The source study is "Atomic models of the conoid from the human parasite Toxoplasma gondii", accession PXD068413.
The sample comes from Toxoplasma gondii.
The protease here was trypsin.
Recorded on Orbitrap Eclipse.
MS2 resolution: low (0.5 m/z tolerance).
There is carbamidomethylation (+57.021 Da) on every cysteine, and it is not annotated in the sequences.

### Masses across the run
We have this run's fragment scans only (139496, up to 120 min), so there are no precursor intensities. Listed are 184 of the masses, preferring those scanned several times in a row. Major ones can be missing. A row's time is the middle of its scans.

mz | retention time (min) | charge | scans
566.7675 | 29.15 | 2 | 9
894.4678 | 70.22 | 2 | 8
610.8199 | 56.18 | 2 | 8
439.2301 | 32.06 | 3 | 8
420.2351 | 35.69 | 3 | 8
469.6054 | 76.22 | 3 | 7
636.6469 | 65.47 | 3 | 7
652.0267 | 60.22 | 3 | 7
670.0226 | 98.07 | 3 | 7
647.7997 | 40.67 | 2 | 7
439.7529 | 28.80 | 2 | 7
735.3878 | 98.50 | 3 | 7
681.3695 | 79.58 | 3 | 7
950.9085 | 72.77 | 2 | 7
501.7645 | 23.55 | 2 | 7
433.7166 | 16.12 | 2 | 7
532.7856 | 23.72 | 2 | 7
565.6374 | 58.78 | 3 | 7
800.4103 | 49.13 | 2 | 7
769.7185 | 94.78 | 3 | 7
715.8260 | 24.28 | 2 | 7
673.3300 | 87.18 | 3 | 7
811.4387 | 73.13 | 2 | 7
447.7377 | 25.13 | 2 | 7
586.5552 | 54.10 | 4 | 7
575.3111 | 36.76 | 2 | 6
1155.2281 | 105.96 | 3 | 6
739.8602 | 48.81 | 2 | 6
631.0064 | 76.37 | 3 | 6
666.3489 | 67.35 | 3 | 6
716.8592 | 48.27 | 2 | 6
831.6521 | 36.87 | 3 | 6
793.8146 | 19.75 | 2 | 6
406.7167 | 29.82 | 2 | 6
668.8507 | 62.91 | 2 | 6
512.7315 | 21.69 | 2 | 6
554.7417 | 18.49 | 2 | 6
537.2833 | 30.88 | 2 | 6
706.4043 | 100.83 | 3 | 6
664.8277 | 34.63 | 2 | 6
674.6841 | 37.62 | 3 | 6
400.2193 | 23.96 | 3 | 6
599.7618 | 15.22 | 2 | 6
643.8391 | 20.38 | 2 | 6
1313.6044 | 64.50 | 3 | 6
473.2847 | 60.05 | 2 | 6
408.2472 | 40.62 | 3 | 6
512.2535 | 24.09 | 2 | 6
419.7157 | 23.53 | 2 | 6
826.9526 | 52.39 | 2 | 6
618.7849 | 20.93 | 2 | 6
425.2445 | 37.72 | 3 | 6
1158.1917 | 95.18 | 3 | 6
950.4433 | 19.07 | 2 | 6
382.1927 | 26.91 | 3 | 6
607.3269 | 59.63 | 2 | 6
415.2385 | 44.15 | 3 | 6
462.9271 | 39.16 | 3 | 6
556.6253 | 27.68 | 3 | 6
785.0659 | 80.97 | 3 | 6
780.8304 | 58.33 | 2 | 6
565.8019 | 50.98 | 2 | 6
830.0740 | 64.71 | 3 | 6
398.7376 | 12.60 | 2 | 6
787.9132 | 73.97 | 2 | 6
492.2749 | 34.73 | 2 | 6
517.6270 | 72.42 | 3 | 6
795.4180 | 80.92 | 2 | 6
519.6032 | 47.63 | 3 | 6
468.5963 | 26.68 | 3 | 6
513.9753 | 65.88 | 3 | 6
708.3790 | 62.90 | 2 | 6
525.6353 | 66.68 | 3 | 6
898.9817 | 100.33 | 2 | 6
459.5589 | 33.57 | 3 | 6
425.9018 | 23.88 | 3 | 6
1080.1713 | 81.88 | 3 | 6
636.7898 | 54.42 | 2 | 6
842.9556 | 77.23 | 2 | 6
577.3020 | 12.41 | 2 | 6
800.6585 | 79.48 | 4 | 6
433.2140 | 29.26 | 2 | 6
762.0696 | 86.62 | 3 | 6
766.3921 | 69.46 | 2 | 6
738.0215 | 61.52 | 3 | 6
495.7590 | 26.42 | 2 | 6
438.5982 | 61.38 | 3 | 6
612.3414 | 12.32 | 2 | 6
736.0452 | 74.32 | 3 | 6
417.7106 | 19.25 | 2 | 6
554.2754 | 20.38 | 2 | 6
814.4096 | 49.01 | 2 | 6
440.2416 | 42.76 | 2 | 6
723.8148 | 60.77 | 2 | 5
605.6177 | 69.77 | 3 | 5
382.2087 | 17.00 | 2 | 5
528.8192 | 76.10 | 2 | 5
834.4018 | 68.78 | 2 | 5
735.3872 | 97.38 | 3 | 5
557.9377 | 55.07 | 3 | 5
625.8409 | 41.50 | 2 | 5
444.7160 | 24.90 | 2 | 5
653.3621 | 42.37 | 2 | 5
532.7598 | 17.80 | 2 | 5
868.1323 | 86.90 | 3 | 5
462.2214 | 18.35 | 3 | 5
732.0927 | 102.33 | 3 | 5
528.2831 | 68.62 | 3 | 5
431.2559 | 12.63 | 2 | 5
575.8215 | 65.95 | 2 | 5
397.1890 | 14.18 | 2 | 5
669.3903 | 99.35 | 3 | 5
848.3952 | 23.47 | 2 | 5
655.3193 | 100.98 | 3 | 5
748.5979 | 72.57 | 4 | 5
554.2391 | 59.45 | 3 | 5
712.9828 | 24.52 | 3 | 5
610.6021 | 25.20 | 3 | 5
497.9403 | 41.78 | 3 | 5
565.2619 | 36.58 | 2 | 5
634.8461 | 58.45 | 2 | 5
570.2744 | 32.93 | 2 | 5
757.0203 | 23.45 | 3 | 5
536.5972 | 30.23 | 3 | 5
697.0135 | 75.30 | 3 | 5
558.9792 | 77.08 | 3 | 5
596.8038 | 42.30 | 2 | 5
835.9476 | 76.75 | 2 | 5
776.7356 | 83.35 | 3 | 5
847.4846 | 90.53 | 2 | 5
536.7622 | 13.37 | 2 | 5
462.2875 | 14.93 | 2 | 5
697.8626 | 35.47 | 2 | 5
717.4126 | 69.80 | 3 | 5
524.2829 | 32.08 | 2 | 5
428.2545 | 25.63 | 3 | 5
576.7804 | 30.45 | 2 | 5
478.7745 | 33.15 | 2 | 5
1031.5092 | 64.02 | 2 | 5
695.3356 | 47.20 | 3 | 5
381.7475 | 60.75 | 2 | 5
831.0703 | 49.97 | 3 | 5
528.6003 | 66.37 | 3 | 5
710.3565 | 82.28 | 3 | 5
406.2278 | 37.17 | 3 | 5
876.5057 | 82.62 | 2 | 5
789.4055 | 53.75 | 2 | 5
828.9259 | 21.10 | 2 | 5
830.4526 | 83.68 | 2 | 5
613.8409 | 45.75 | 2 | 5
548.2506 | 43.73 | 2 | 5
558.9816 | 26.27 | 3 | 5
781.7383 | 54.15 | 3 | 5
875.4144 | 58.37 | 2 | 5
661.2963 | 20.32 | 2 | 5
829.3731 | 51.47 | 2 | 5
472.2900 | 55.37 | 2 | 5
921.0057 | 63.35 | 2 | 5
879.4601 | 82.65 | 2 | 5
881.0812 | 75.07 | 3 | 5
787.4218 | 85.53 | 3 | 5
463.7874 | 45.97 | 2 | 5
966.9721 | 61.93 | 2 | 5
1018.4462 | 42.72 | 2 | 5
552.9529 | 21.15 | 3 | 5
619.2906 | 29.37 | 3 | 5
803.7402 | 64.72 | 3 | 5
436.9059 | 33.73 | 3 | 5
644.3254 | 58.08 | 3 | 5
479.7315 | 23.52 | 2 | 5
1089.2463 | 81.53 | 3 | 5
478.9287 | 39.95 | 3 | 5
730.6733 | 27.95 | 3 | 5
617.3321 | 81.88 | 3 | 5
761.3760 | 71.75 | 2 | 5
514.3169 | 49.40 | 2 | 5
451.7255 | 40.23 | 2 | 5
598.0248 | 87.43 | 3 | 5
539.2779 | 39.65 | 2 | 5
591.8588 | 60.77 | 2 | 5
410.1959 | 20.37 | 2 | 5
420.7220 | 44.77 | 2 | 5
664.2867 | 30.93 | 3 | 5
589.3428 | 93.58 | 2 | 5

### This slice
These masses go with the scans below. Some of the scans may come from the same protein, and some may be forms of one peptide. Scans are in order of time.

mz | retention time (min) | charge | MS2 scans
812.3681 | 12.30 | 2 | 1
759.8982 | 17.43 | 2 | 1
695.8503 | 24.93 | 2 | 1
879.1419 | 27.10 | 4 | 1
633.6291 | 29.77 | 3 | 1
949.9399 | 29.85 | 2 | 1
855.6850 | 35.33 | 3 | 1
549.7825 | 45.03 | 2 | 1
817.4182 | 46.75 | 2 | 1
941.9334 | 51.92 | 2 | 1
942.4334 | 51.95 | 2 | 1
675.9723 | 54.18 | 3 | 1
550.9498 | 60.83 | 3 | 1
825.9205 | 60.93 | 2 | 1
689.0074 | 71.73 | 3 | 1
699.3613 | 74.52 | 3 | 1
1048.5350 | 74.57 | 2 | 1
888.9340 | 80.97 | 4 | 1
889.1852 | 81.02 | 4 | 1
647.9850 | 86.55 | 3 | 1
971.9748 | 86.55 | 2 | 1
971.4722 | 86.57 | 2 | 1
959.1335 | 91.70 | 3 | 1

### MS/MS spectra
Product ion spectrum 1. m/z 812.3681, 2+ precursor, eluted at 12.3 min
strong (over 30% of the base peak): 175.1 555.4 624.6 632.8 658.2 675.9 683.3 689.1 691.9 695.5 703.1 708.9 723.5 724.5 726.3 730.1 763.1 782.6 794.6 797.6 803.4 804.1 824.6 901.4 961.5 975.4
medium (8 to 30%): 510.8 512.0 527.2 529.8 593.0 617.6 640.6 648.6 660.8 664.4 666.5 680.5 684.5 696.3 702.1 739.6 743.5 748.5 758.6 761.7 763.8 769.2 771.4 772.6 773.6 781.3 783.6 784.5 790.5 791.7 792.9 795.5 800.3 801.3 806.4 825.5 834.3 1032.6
Best match: TGDASCAHTPVGGTHR
Probability correct: 0.99
Fragment assignments:
mz,ion
175.1,y1
527.2,y5
640.6,y12 2+
675.9,y13 2+
723.5,y7
724.5,y7 iso1
800.3,b8
803.4,precursor-H2O 2+
824.6,y8
825.5,y8 iso1
901.4,b9
961.5,y9
1032.6,y10

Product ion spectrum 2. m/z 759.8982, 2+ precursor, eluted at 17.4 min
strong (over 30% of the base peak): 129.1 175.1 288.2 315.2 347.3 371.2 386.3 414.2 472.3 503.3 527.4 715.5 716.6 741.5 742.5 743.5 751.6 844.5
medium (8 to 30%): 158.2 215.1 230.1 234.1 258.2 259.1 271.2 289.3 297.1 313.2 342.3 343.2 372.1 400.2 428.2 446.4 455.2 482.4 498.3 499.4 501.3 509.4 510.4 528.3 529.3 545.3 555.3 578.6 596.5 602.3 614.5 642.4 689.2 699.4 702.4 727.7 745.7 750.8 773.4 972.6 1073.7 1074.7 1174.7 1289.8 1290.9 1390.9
Best match: KTDTTQANNVASLR
Probability correct: 0.99
Fragment assignments:
mz,ion
158.2,y1-NH3
175.1,y1
230.1,b2
271.2,y2-NH3
288.2,y2
428.2,b4-H2O
446.4,y4 or b4
527.4,y5-H2O
545.3,y5
642.4,y6-NH3
750.8,precursor-H2O 2+
773.4,y7
844.5,y8
972.6,y9
1073.7,y10
1074.7,y10 iso1
1174.7,y11
1289.8,y12
1290.9,y12 iso1
1390.9,y13

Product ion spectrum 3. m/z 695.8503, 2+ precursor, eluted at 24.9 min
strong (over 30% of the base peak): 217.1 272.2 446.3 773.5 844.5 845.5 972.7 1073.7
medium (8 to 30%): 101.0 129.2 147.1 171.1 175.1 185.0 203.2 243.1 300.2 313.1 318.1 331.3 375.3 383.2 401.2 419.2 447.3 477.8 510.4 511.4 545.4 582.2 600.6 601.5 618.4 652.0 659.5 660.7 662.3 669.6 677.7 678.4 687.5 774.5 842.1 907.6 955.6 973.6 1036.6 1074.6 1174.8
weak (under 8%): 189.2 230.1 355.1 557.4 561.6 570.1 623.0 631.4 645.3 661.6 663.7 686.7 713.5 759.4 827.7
Relative to scan 2, this peptide measures about 128.10 Da lighter. Shared peaks include that scan's y1, y5, y7, y8, y9, y10 and y11.
Best match: TDTTQANNVASLR
Probability correct: 0.99
Fragment assignments:
mz,ion
175.1,y1
189.2,a2
217.1,b2
300.2,b3-H2O
318.1,b3
375.3,y3
401.2,b4-H2O
419.2,b4
446.3,y4
447.3,y4 iso1
545.4,y5
618.4,b6
645.3,y12 2+
659.5,y6
773.5,y7
774.5,y7 iso1
844.5,y8
845.5,y8 iso1
955.6,y9-NH3
972.7,y9
973.6,y9 iso1
1073.7,y10
1074.6,y10 iso1
1174.8,y11

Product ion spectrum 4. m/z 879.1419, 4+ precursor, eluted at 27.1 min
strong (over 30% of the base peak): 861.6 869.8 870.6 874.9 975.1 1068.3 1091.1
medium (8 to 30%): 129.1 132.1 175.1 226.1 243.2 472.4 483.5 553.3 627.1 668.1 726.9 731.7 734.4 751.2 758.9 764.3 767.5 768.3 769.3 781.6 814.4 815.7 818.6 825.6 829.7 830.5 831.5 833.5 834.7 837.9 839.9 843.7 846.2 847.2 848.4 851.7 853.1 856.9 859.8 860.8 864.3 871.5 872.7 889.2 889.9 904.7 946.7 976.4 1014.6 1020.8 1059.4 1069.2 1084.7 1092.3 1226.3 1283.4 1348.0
Best match: NQPLHTQKDGEEGEGDGGEANEDRGCSGDILAR picked at isotope +2
Probability correct: 0.90
Fragment assignments:
mz,ion
175.1,y1
226.1,b2-NH3
243.2,b2
472.4,y4
767.5,y14 2+
860.8,y16 2+
889.2,y17 2+
946.7,y18 2+
975.1,y19 2+
1020.8,y29 3+
1068.3,y21 2+
1283.4,y25 2+

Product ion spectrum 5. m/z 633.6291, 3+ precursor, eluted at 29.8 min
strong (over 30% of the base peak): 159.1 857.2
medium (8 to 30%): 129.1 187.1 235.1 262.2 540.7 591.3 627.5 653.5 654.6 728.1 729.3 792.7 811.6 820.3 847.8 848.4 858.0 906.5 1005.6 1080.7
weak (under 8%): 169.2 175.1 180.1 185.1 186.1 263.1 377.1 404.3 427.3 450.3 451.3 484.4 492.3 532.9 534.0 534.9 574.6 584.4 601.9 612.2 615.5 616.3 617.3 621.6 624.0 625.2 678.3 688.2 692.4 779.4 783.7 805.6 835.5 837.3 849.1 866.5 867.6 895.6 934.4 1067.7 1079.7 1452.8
Best match: SVEESRFPTSSTVDDSR
Probability correct: 0.99
Fragment assignments:
mz,ion
159.1,a2
169.2,b2-H2O
175.1,y1
187.1,b2
262.2,y2
377.1,y3
427.3,b4-H2O
484.4,y9 2+
492.3,y4
532.9,y10 2+
591.3,y5
688.2,b6
692.4,y6
728.1,y13 2+
779.4,y7
792.7,y14 2+
835.5,b7
857.2,y15 2+
866.5,y8
906.5,y16 2+

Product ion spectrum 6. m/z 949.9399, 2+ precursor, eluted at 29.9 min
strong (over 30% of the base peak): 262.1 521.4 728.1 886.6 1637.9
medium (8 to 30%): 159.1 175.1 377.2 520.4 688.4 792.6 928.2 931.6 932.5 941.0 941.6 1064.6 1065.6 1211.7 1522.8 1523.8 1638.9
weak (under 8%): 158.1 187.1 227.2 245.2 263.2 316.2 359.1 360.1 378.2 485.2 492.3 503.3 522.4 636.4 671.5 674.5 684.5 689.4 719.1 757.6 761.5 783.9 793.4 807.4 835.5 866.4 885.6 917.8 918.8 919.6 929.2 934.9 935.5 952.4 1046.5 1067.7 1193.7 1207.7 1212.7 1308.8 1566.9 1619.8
The same neutral mass as scan 5, in a different charge state and at about the same time. Shared peaks include that scan's b7, y1, y2, y3, y4, y8, y13 2+ and y14 2+.
Best match: SVEESRFPTSSTVDDSR
Probability correct: 0.99
Fragment assignments:
mz,ion
158.1,y1-NH3
159.1,a2
175.1,y1
187.1,b2
245.2,y2-NH3
262.1,y2
316.2,b3
377.2,y3
378.2,y3 iso1
492.3,y4
671.5,b6-NH3
674.5,y6-H2O
684.5,y12 2+
688.4,b6
689.4,b6 iso1
728.1,y13 2+
761.5,y7-H2O
792.6,y14 2+
807.4,a7
835.5,b7
866.4,y8
932.5,b8
941.0,precursor-H2O 2+
1046.5,y10-H2O
1064.6,y10
1065.6,y10 iso1
1193.7,y11-H2O
1207.7,b11
1211.7,y11
1212.7,y11 iso1
1308.8,b12
1522.8,b14
1523.8,b14 iso1
1619.8,b15-H2O
1637.9,b15
1638.9,b15 iso1

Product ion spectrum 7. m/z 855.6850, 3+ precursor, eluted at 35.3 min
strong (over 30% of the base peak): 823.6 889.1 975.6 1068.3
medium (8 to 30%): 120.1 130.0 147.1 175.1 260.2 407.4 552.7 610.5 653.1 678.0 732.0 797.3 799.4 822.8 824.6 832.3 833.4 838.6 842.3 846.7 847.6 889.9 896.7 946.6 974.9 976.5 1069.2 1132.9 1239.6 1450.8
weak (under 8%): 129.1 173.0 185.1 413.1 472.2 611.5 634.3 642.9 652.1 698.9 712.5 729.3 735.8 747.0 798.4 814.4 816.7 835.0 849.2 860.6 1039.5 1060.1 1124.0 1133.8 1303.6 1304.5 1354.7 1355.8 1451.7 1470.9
Best match: DGEEGEGDGGEANEDRGCSGDILAR
Probability correct: 0.99
Fragment assignments:
mz,ion
173.0,b2
175.1,y1
413.1,b4-H2O
472.2,y4
610.5,y11 2+
712.5,y21 3+
732.0,y13 2+
822.8,y15-H2O 2+
832.3,y15 2+
860.6,y16 2+
889.1,y17 2+
946.6,y18 2+
974.9,y19 2+
1039.5,y20 2+
1068.3,y21 2+
1132.9,y22 2+

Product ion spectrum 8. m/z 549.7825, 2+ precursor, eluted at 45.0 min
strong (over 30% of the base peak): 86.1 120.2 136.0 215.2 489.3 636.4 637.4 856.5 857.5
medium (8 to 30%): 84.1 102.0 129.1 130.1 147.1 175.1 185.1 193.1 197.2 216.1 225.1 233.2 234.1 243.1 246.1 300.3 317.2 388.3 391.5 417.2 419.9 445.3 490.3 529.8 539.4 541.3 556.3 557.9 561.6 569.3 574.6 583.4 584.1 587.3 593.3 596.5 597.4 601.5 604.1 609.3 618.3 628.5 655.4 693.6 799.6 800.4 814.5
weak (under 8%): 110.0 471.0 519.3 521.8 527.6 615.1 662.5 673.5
Best match: EIGYFTAAAR
Probability correct: 0.99
Fragment assignments:
mz,ion
86.1,Imm-L/I
102.0,a1
120.2,Imm-F
136.0,Imm-Y
175.1,y1
215.2,a2
225.1,b2-H2O
243.1,b2
246.1,y2
300.3,b3 or y3-NH3
317.2,y3
388.3,y4
445.3,b4-H2O
489.3,y5
490.3,y5 iso1
618.3,y6-H2O
636.4,y6
637.4,y6 iso1
856.5,y8
857.5,y8 iso1

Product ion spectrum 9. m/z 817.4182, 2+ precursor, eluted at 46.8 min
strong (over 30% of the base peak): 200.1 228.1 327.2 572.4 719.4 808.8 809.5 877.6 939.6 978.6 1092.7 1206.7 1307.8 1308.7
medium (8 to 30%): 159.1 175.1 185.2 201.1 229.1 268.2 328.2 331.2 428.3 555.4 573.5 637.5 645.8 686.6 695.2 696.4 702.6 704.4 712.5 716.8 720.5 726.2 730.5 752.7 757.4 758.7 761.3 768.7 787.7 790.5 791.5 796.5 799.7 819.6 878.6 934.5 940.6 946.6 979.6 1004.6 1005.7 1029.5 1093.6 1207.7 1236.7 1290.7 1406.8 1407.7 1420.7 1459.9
Best match: NLVTNNTSAFPASAAR
Probability correct: 0.99
Fragment assignments:
mz,ion
175.1,y1
200.1,a2
228.1,b2
327.2,b3
428.3,b4
555.4,y6-NH3
572.4,y6
573.5,y6 iso1
719.4,y7
720.5,y7 iso1
757.4,b7
790.5,y8
791.5,y8 iso1
808.8,precursor-H2O 2+
877.6,y9
878.6,y9 iso1
978.6,y10
979.6,y10 iso1
1092.7,y11
1093.6,y11 iso1
1206.7,y12
1207.7,y12 iso1
1307.8,y13
1308.7,y13 iso1
1406.8,y14
1407.7,y14 iso1
1459.9,b15

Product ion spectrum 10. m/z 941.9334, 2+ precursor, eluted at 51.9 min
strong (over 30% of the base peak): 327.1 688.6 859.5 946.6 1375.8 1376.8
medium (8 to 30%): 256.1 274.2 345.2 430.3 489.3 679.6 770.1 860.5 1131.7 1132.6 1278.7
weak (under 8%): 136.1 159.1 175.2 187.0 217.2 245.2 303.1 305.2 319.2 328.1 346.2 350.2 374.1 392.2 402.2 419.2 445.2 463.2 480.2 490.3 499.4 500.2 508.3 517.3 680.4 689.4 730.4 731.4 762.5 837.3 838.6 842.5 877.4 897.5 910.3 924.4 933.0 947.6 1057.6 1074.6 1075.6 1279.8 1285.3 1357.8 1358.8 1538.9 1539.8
Best match: DASAYPFGQSPGSESVQR
Probability correct: 0.99
Fragment assignments:
mz,ion
136.1,Imm-Y
175.2,y1
187.0,b2
256.1,b3-H2O
274.2,b3
303.1,y2
327.1,b4-H2O
345.2,b4
402.2,y3
480.2,a5
489.3,y4
508.3,b5
679.6,y13-H2O 2+
688.6,y13 2+
762.5,y7
770.1,y14 2+
842.5,y8-NH3
859.5,y8
860.5,y8 iso1
933.0,precursor-H2O 2+
946.6,y9
947.6,y9 iso1
1057.6,y10-NH3
1074.6,y10
1075.6,y10 iso1
1131.7,y11
1132.6,y11 iso1
1278.7,y12
1279.8,y12 iso1
1357.8,y13-H2O
1358.8,y13-NH3
1375.8,y13
1376.8,y13 iso1
1538.9,y14
1539.8,y14 iso1

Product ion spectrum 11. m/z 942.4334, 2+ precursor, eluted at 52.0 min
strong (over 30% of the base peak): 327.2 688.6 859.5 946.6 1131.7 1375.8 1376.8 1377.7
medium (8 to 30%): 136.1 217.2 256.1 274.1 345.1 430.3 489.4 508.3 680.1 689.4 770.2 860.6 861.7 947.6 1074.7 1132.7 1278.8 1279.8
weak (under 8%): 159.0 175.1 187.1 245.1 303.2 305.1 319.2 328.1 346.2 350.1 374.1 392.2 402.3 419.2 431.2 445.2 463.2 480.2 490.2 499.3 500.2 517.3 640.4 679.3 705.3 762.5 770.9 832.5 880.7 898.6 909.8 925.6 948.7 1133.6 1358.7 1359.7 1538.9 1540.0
Best match: DASAYPFGQSPGSESVQR picked at isotope +1
Probability correct: 0.99
Fragment assignments:
mz,ion
136.1,Imm-Y
159.0,a2
175.1,y1
187.1,b2
256.1,b3-H2O
274.1,b3
303.2,y2
327.2,b4-H2O
345.1,b4
402.3,y3
480.2,a5
489.4,y4
508.3,b5
688.6,y13 2+
705.3,y6
762.5,y7
770.2,y14 2+
859.5,y8
860.6,y8 iso1
946.6,y9
947.6,y9 iso1
1074.7,y10
1131.7,y11
1132.7,y11 iso1
1278.8,y12
1279.8,y12 iso1
1358.7,y13-NH3
1359.7,y13-NH3 iso1
1375.8,y13
1376.8,y13 iso1
1538.9,y14
1540.0,y14 iso1

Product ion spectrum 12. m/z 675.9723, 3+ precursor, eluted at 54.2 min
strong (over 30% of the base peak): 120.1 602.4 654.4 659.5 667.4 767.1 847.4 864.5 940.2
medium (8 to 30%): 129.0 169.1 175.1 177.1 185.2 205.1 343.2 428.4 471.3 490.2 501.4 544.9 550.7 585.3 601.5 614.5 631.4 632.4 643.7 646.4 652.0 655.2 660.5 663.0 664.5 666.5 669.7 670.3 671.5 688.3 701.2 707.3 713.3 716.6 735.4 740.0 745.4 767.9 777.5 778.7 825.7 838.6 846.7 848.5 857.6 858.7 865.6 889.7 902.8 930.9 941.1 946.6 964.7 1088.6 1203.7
Best match: FGECTEVDSHSSSLFAPR
Probability correct: 0.99
Fragment assignments:
mz,ion
120.1,Imm-F
175.1,y1
177.1,a2
205.1,b2
343.2,y3
490.2,y4
501.4,y9 2+
544.9,y10 2+
602.4,y11 2+
652.0,y12 2+
716.6,y13 2+
767.1,y14 2+
777.5,y7
864.5,y8
865.6,y8 iso1
940.2,y17 2+
1088.6,y10
1203.7,y11

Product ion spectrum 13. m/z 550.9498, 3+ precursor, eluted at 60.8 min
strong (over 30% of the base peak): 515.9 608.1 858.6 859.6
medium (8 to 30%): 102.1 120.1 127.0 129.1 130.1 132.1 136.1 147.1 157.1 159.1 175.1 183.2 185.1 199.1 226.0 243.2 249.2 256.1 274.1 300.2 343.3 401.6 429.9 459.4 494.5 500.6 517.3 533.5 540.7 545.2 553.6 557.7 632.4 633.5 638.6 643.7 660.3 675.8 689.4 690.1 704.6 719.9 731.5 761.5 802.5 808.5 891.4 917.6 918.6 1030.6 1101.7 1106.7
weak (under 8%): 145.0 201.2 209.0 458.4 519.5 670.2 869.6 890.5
Best match: GSEYLALDAVDKVDR
Probability correct: 0.99
Fragment assignments:
mz,ion
127.0,b2-H2O
136.1,Imm-Y
145.0,b2
157.1,y1-H2O
175.1,y1
256.1,b3-H2O
274.1,b3
459.4,y8 2+
515.9,y9 2+
517.3,y4
545.2,precursor-H2O 3+
608.1,y11 2+
632.4,y5
633.5,y5 iso1
689.4,y12 2+
731.5,y6
802.5,y7
917.6,y8
918.6,y8 iso1
1030.6,y9
1101.7,y10

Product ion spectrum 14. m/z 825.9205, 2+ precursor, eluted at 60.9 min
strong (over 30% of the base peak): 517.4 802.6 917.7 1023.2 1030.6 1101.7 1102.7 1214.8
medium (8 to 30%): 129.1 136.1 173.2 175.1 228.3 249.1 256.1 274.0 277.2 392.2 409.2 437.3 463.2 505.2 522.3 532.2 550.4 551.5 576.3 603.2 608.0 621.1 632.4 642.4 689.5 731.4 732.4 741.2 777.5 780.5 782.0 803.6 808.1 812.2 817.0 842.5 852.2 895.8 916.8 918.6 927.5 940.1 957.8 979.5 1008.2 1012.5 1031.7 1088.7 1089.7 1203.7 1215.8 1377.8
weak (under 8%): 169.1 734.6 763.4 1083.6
The same neutral mass as scan 13, at another charge and at about the same time. Shared peaks include that scan's y5, y6, y7, y8, y9, y10, y11 2+ and y12 2+.
Best match: GSEYLALDAVDKVDR
Probability correct: 0.99
Fragment assignments:
mz,ion
136.1,Imm-Y
175.1,y1
256.1,b3-H2O
409.2,a4
437.3,b4
517.4,y4
522.3,a5
550.4,b5
551.5,y10 2+
608.0,y11 2+
632.4,y5
689.5,y12 2+
731.4,y6
734.6,b7
802.6,y7
803.6,y7 iso1
817.0,precursor-H2O 2+
917.7,y8
918.6,y8 iso1
1030.6,y9
1031.7,y9 iso1
1083.6,y10-H2O
1101.7,y10
1102.7,y10 iso1
1214.8,y11
1215.8,y11 iso1
1377.8,y12

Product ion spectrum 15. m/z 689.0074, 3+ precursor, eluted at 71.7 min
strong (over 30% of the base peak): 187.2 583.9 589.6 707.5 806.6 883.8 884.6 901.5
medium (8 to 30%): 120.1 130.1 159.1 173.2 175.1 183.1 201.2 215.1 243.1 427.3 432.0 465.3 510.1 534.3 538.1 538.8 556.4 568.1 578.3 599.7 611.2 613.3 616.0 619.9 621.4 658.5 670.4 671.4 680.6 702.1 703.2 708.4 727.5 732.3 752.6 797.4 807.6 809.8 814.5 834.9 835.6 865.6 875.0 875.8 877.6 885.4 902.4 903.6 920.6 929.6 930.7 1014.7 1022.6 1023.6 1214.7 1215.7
Best match: GELPGPNSVSLLSSNWHDR
Probability correct: 0.99
Fragment assignments:
mz,ion
159.1,Imm-W
175.1,y1
187.2,b2
427.3,y3
589.6,y16 3+
613.3,y4
727.5,y5
752.6,b8
797.4,y6-NH3 or y14-H2O 2+
806.6,y14 2+
814.5,y6
834.9,y15 2+
883.8,y16 2+
901.5,y7
1014.7,y8
1214.7,y10
1215.7,y10 iso1

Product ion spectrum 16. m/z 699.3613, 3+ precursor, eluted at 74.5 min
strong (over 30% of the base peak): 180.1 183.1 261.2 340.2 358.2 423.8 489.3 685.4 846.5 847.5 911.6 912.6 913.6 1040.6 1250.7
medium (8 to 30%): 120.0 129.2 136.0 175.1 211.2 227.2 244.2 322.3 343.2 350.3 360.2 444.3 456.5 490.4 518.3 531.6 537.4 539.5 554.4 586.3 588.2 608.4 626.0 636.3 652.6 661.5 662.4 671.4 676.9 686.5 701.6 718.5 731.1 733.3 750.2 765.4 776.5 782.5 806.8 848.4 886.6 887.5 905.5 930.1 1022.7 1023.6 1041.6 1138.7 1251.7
Best match: IM[Oxidation]VEPLM[Oxidation]PIEPEPVNVEK
Probability correct: 0.99
Fragment assignments:
mz,ion
129.2,y1-H2O
261.2,b2
343.2,y6 2+ or b3-NH3
358.2,y3-NH3
360.2,b3
423.8,b7 2+
456.5,y8 2+
489.3,y4 or b4
586.3,b5
588.2,y5
626.0,y11 2+
671.4,a6
685.4,y6
686.5,y6 iso1
846.5,b7
847.5,b7 iso1
911.6,y8
912.6,y8 iso1
1040.6,y9
1041.6,y9 iso1
1250.7,y11
1251.7,y11 iso1

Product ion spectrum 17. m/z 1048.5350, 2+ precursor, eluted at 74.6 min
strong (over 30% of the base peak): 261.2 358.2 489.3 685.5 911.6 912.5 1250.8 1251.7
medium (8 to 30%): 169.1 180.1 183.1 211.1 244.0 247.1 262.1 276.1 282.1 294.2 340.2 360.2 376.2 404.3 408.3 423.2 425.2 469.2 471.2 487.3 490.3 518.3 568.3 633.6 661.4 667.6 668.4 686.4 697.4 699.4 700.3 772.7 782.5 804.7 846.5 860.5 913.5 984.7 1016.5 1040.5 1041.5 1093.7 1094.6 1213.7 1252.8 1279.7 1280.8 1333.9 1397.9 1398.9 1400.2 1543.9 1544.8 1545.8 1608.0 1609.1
Same neutral mass as scan 16, at another charge and at about the same time. The peaks in common include scan 16's b2, b3, b7, y6, y8 and y11.
Best match: IM[Oxidation]VEPLM[Oxidation]PIEPEPVNVEK
Probability correct: 0.99
Fragment assignments:
mz,ion
261.2,b2
276.1,y2
358.2,y3-NH3
360.2,b3
471.2,b4-H2O
489.3,b4 or y4
568.3,b5-H2O
667.6,y6-H2O
685.5,y6
686.4,y6 iso1
699.4,b6
700.3,b6 iso1
804.7,y14 2+
846.5,b7
911.6,y8
912.5,y8 iso1
1250.8,y11
1251.7,y11 iso1
1397.9,y12
1608.0,y14
1609.1,y14 iso1

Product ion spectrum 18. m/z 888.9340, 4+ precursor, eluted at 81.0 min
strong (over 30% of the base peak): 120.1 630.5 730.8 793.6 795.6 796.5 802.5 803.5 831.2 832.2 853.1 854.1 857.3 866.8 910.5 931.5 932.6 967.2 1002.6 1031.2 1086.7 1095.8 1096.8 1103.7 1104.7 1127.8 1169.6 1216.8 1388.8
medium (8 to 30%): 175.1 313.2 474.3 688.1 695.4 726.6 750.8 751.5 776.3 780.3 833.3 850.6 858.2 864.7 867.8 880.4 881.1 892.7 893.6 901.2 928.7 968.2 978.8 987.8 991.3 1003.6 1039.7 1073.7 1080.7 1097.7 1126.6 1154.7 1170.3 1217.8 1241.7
Best match: AAAVVLSHTHPAGDFDAASNQEFLTAEGDGVWLR
Probability correct: 0.99
Fragment assignments:
mz,ion
120.1,Imm-F
175.1,y1
313.2,b4
474.3,y3
630.5,y5
730.8,b22 3+
795.6,b16 2+
802.5,y7
803.5,y7 iso1
831.2,b17 2+
850.6,b9
866.8,b18 2+
901.2,b19-H2O 2+
931.5,y8
932.6,y8 iso1
967.2,b20 2+
1002.6,y9
1003.6,y9 iso1
1031.2,b21 2+
1095.8,b22 2+
1103.7,y10
1104.7,y10 iso1
1216.8,y11 or b24-H2O 2+

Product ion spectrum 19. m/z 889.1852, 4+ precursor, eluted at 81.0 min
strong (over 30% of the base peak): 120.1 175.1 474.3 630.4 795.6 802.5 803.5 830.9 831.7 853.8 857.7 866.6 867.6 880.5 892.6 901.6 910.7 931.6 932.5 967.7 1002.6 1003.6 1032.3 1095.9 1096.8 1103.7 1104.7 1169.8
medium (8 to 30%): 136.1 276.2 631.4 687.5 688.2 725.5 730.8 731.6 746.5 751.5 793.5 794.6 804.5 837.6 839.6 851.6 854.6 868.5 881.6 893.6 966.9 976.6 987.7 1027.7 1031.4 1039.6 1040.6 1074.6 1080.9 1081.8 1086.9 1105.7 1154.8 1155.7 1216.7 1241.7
Best match: AAAVVLSHTHPAGDFDAASNQEFLTAEGDGVWLR picked at isotope +1
Probability correct: 0.90
Other possibilities: AAAVVLSHTHPAGDFDAASN[Deamidated]QEFLTAEGDGVWLR 0.05
Fragment assignments for the first candidate:
mz,ion
120.1,Imm-F
175.1,y1
474.3,y3
630.4,y5
631.4,y5 iso1
730.8,b22 3+
731.6,b8-H2O
795.6,b16 2+
802.5,y7
830.9,b17 2+
857.7,b18-H2O 2+
866.6,b18 2+
931.6,y8
932.5,y8 iso1
966.9,b20 2+
987.7,b10
1002.6,y9
1003.6,y9 iso1
1031.4,b21 2+ or y19-H2O 2+
1095.9,b22 2+
1103.7,y10
1104.7,y10 iso1
1216.7,y11

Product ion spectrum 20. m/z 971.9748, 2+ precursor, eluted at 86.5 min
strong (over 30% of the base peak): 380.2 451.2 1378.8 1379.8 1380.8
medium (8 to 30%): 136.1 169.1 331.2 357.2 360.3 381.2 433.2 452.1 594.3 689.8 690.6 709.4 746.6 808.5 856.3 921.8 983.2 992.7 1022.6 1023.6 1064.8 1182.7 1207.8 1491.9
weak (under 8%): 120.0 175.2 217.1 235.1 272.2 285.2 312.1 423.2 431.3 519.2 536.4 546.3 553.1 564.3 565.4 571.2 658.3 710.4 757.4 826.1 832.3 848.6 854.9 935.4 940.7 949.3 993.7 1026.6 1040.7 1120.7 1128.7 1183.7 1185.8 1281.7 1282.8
Best match: TDYALPVCTLVDYAGQR picked at isotope +1
Probability correct: 0.99
Fragment assignments:
mz,ion
136.1,Imm-Y
175.2,y1
217.1,b2
285.2,y2-H2O
360.3,y3
380.2,b3
381.2,b3 iso1
423.2,a4
431.3,y4
433.2,b4-H2O
451.2,b4
452.1,b4 iso1
536.4,a5
546.3,b5-H2O
564.3,b5
594.3,y5
689.8,y12 2+
709.4,y6
710.4,y6 iso1
746.6,y13 2+
808.5,y7
1022.6,y9
1023.6,y9 iso1
1182.7,y10
1183.7,y10 iso1
1281.7,y11
1378.8,y12
1379.8,y12 iso1
1491.9,y13

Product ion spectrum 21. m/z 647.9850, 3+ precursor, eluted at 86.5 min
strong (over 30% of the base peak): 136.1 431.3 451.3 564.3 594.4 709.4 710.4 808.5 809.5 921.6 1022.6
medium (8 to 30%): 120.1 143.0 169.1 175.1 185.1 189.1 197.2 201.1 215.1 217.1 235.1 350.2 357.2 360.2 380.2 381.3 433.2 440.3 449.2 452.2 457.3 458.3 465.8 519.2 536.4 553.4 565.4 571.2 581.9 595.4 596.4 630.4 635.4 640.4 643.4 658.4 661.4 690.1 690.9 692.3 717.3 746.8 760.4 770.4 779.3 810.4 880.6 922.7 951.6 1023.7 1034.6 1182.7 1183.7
Best match: TDYALPVCTLVDYAGQR
Probability correct: 0.99
Fragment assignments:
mz,ion
136.1,Imm-Y
175.1,y1
189.1,a2
217.1,b2
360.2,y3
380.2,b3
431.3,y4
433.2,b4-H2O
451.3,b4
452.2,b4 iso1
536.4,a5
564.3,b5
565.4,b5 iso1
594.4,y5
595.4,y5 iso1
643.4,b6-H2O
661.4,b6
690.1,y12 2+
709.4,y6
710.4,y6 iso1
746.8,y13 2+
760.4,b7
808.5,y7
809.5,y7 iso1
921.6,y8
922.7,y8 iso1
1022.6,y9
1023.7,y9 iso1
1182.7,y10
1183.7,y10 iso1

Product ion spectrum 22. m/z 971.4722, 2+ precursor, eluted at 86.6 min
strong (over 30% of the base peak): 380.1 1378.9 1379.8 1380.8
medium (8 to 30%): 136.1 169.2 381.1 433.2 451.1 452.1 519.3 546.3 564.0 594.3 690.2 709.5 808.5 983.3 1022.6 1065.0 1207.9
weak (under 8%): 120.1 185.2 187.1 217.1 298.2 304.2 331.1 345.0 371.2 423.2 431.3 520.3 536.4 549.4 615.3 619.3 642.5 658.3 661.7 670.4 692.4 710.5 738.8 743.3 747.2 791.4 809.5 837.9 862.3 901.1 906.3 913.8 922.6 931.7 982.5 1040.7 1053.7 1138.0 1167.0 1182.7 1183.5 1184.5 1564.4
The same neutral mass as scan 21, in a different charge state and at about the same time. Recurring here: that scan's b5, y4, y5, y6, y7, y9, y10 and y12 2+.
Best match: TDYALPVCTLVDYAGQR
Probability correct: 0.99
Fragment assignments:
mz,ion
136.1,Imm-Y
217.1,b2
380.1,b3
423.2,a4
431.3,y4
433.2,b4-H2O
451.1,b4
452.1,b4 iso1
536.4,a5
546.3,b5-H2O
564.0,b5
594.3,y5
690.2,y12 2+
692.4,y6-NH3
709.5,y6
710.5,y6 iso1
791.4,y7-NH3
808.5,y7
809.5,y7 iso1
1022.6,y9
1182.7,y10
1378.9,y12
1379.8,y12 iso1

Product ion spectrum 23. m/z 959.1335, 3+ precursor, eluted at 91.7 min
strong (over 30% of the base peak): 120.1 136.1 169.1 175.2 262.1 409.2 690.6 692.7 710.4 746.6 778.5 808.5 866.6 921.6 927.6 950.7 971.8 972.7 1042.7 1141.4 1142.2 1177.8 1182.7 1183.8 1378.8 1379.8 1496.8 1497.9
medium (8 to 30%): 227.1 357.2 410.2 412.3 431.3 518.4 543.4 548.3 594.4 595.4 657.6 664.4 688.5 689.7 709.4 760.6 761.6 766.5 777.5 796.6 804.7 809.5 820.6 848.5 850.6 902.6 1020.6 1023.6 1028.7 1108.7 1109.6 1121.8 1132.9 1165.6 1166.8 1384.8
Best match: TQDLDFGRTDYALPVCTLVDYAGQR picked at isotope +1
Probability correct: 0.80
Other possibilities: TQ[Deamidated]DLDFGRTDYALPVCTLVDYAGQR 0.10
Fragment assignments for the first candidate:
mz,ion
120.1,Imm-F
136.1,Imm-Y
175.2,y1
431.3,y4
594.4,y5
692.7,b12 2+
709.4,y6
746.6,y13 2+
777.5,b7
808.5,y7
809.5,y7 iso1
921.6,y8
971.8,y17 2+
1141.4,b20 2+
1165.6,y10-NH3
1182.7,y10
1183.8,y10 iso1
1378.8,y12
1379.8,y12 iso1
1496.8,b13
1497.9,b13 iso1

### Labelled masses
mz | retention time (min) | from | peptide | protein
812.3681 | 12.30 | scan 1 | TGDASCAHTPVGGTHR | Clu domain-containing protein (S8F7I2)
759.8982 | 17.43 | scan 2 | KTDTTQANNVASLR | Clu domain-containing protein (S8F7I2)
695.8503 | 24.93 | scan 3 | TDTTQANNVASLR | Clu domain-containing protein (S8F7I2)
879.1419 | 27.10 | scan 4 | NQPLHTQKDGEEGEGDGGEANEDRGCSGDILAR picked at isotope +2 | Clu domain-containing protein (S8F7I2)
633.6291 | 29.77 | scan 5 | SVEESRFPTSSTVDDSR | Clu domain-containing protein (S8F7I2)
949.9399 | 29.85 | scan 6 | SVEESRFPTSSTVDDSR | Clu domain-containing protein (S8F7I2)
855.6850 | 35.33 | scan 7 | DGEEGEGDGGEANEDRGCSGDILAR | Clu domain-containing protein (S8F7I2)
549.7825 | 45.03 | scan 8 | EIGYFTAAAR | Clu domain-containing protein (S8F7I2)
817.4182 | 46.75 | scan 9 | NLVTNNTSAFPASAAR | Clu domain-containing protein (S8F7I2)
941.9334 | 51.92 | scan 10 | DASAYPFGQSPGSESVQR | Clu domain-containing protein (S8F7I2)
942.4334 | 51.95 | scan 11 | DASAYPFGQSPGSESVQR picked at isotope +1 | Clu domain-containing protein (S8F7I2)
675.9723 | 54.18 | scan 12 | FGECTEVDSHSSSLFAPR | Clu domain-containing protein (S8F7I2)
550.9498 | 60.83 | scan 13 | GSEYLALDAVDKVDR | Clu domain-containing protein (S8F7I2)
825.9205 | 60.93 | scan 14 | GSEYLALDAVDKVDR | Clu domain-containing protein (S8F7I2)
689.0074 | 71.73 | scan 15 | GELPGPNSVSLLSSNWHDR | Clu domain-containing protein (S8F7I2)
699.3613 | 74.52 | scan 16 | IM[Oxidation]VEPLM[Oxidation]PIEPEPVNVEK | Clu domain-containing protein (S8F7I2)
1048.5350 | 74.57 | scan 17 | IM[Oxidation]VEPLM[Oxidation]PIEPEPVNVEK | Clu domain-containing protein (S8F7I2)
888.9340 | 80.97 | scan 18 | AAAVVLSHTHPAGDFDAASNQEFLTAEGDGVWLR | Clu domain-containing protein (S8F7I2)
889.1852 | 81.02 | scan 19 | AAAVVLSHTHPAGDFDAASNQEFLTAEGDGVWLR picked at isotope +1 | Clu domain-containing protein (S8F7I2)
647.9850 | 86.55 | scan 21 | TDYALPVCTLVDYAGQR | Clu domain-containing protein (S8F7I2)
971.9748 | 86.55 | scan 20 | TDYALPVCTLVDYAGQR picked at isotope +1 | Clu domain-containing protein (S8F7I2)
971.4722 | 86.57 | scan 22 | TDYALPVCTLVDYAGQR | Clu domain-containing protein (S8F7I2)
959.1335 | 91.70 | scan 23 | TQDLDFGRTDYALPVCTLVDYAGQR picked at isotope +1 (uncertain) | Clu domain-containing protein (S8F7I2)

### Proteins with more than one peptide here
- Scans 1, 2, 3, 4, 5, 6, 7, 8, 9, 10, 11, 12, 13, 14, 15, 16, 17, 18, 19, 20, 21, 22 and 23: 16 peptides of Clu domain-containing protein (TGME49_240380, S8F7I2). These scans cover residues 3152-3167, 3179-3211, 3254-3272, 3305-3348, 3480-3522, 3543-3557, 3882-3914, 3917-3934, 3939-3956 and 3989-4002 of its 4956 residues.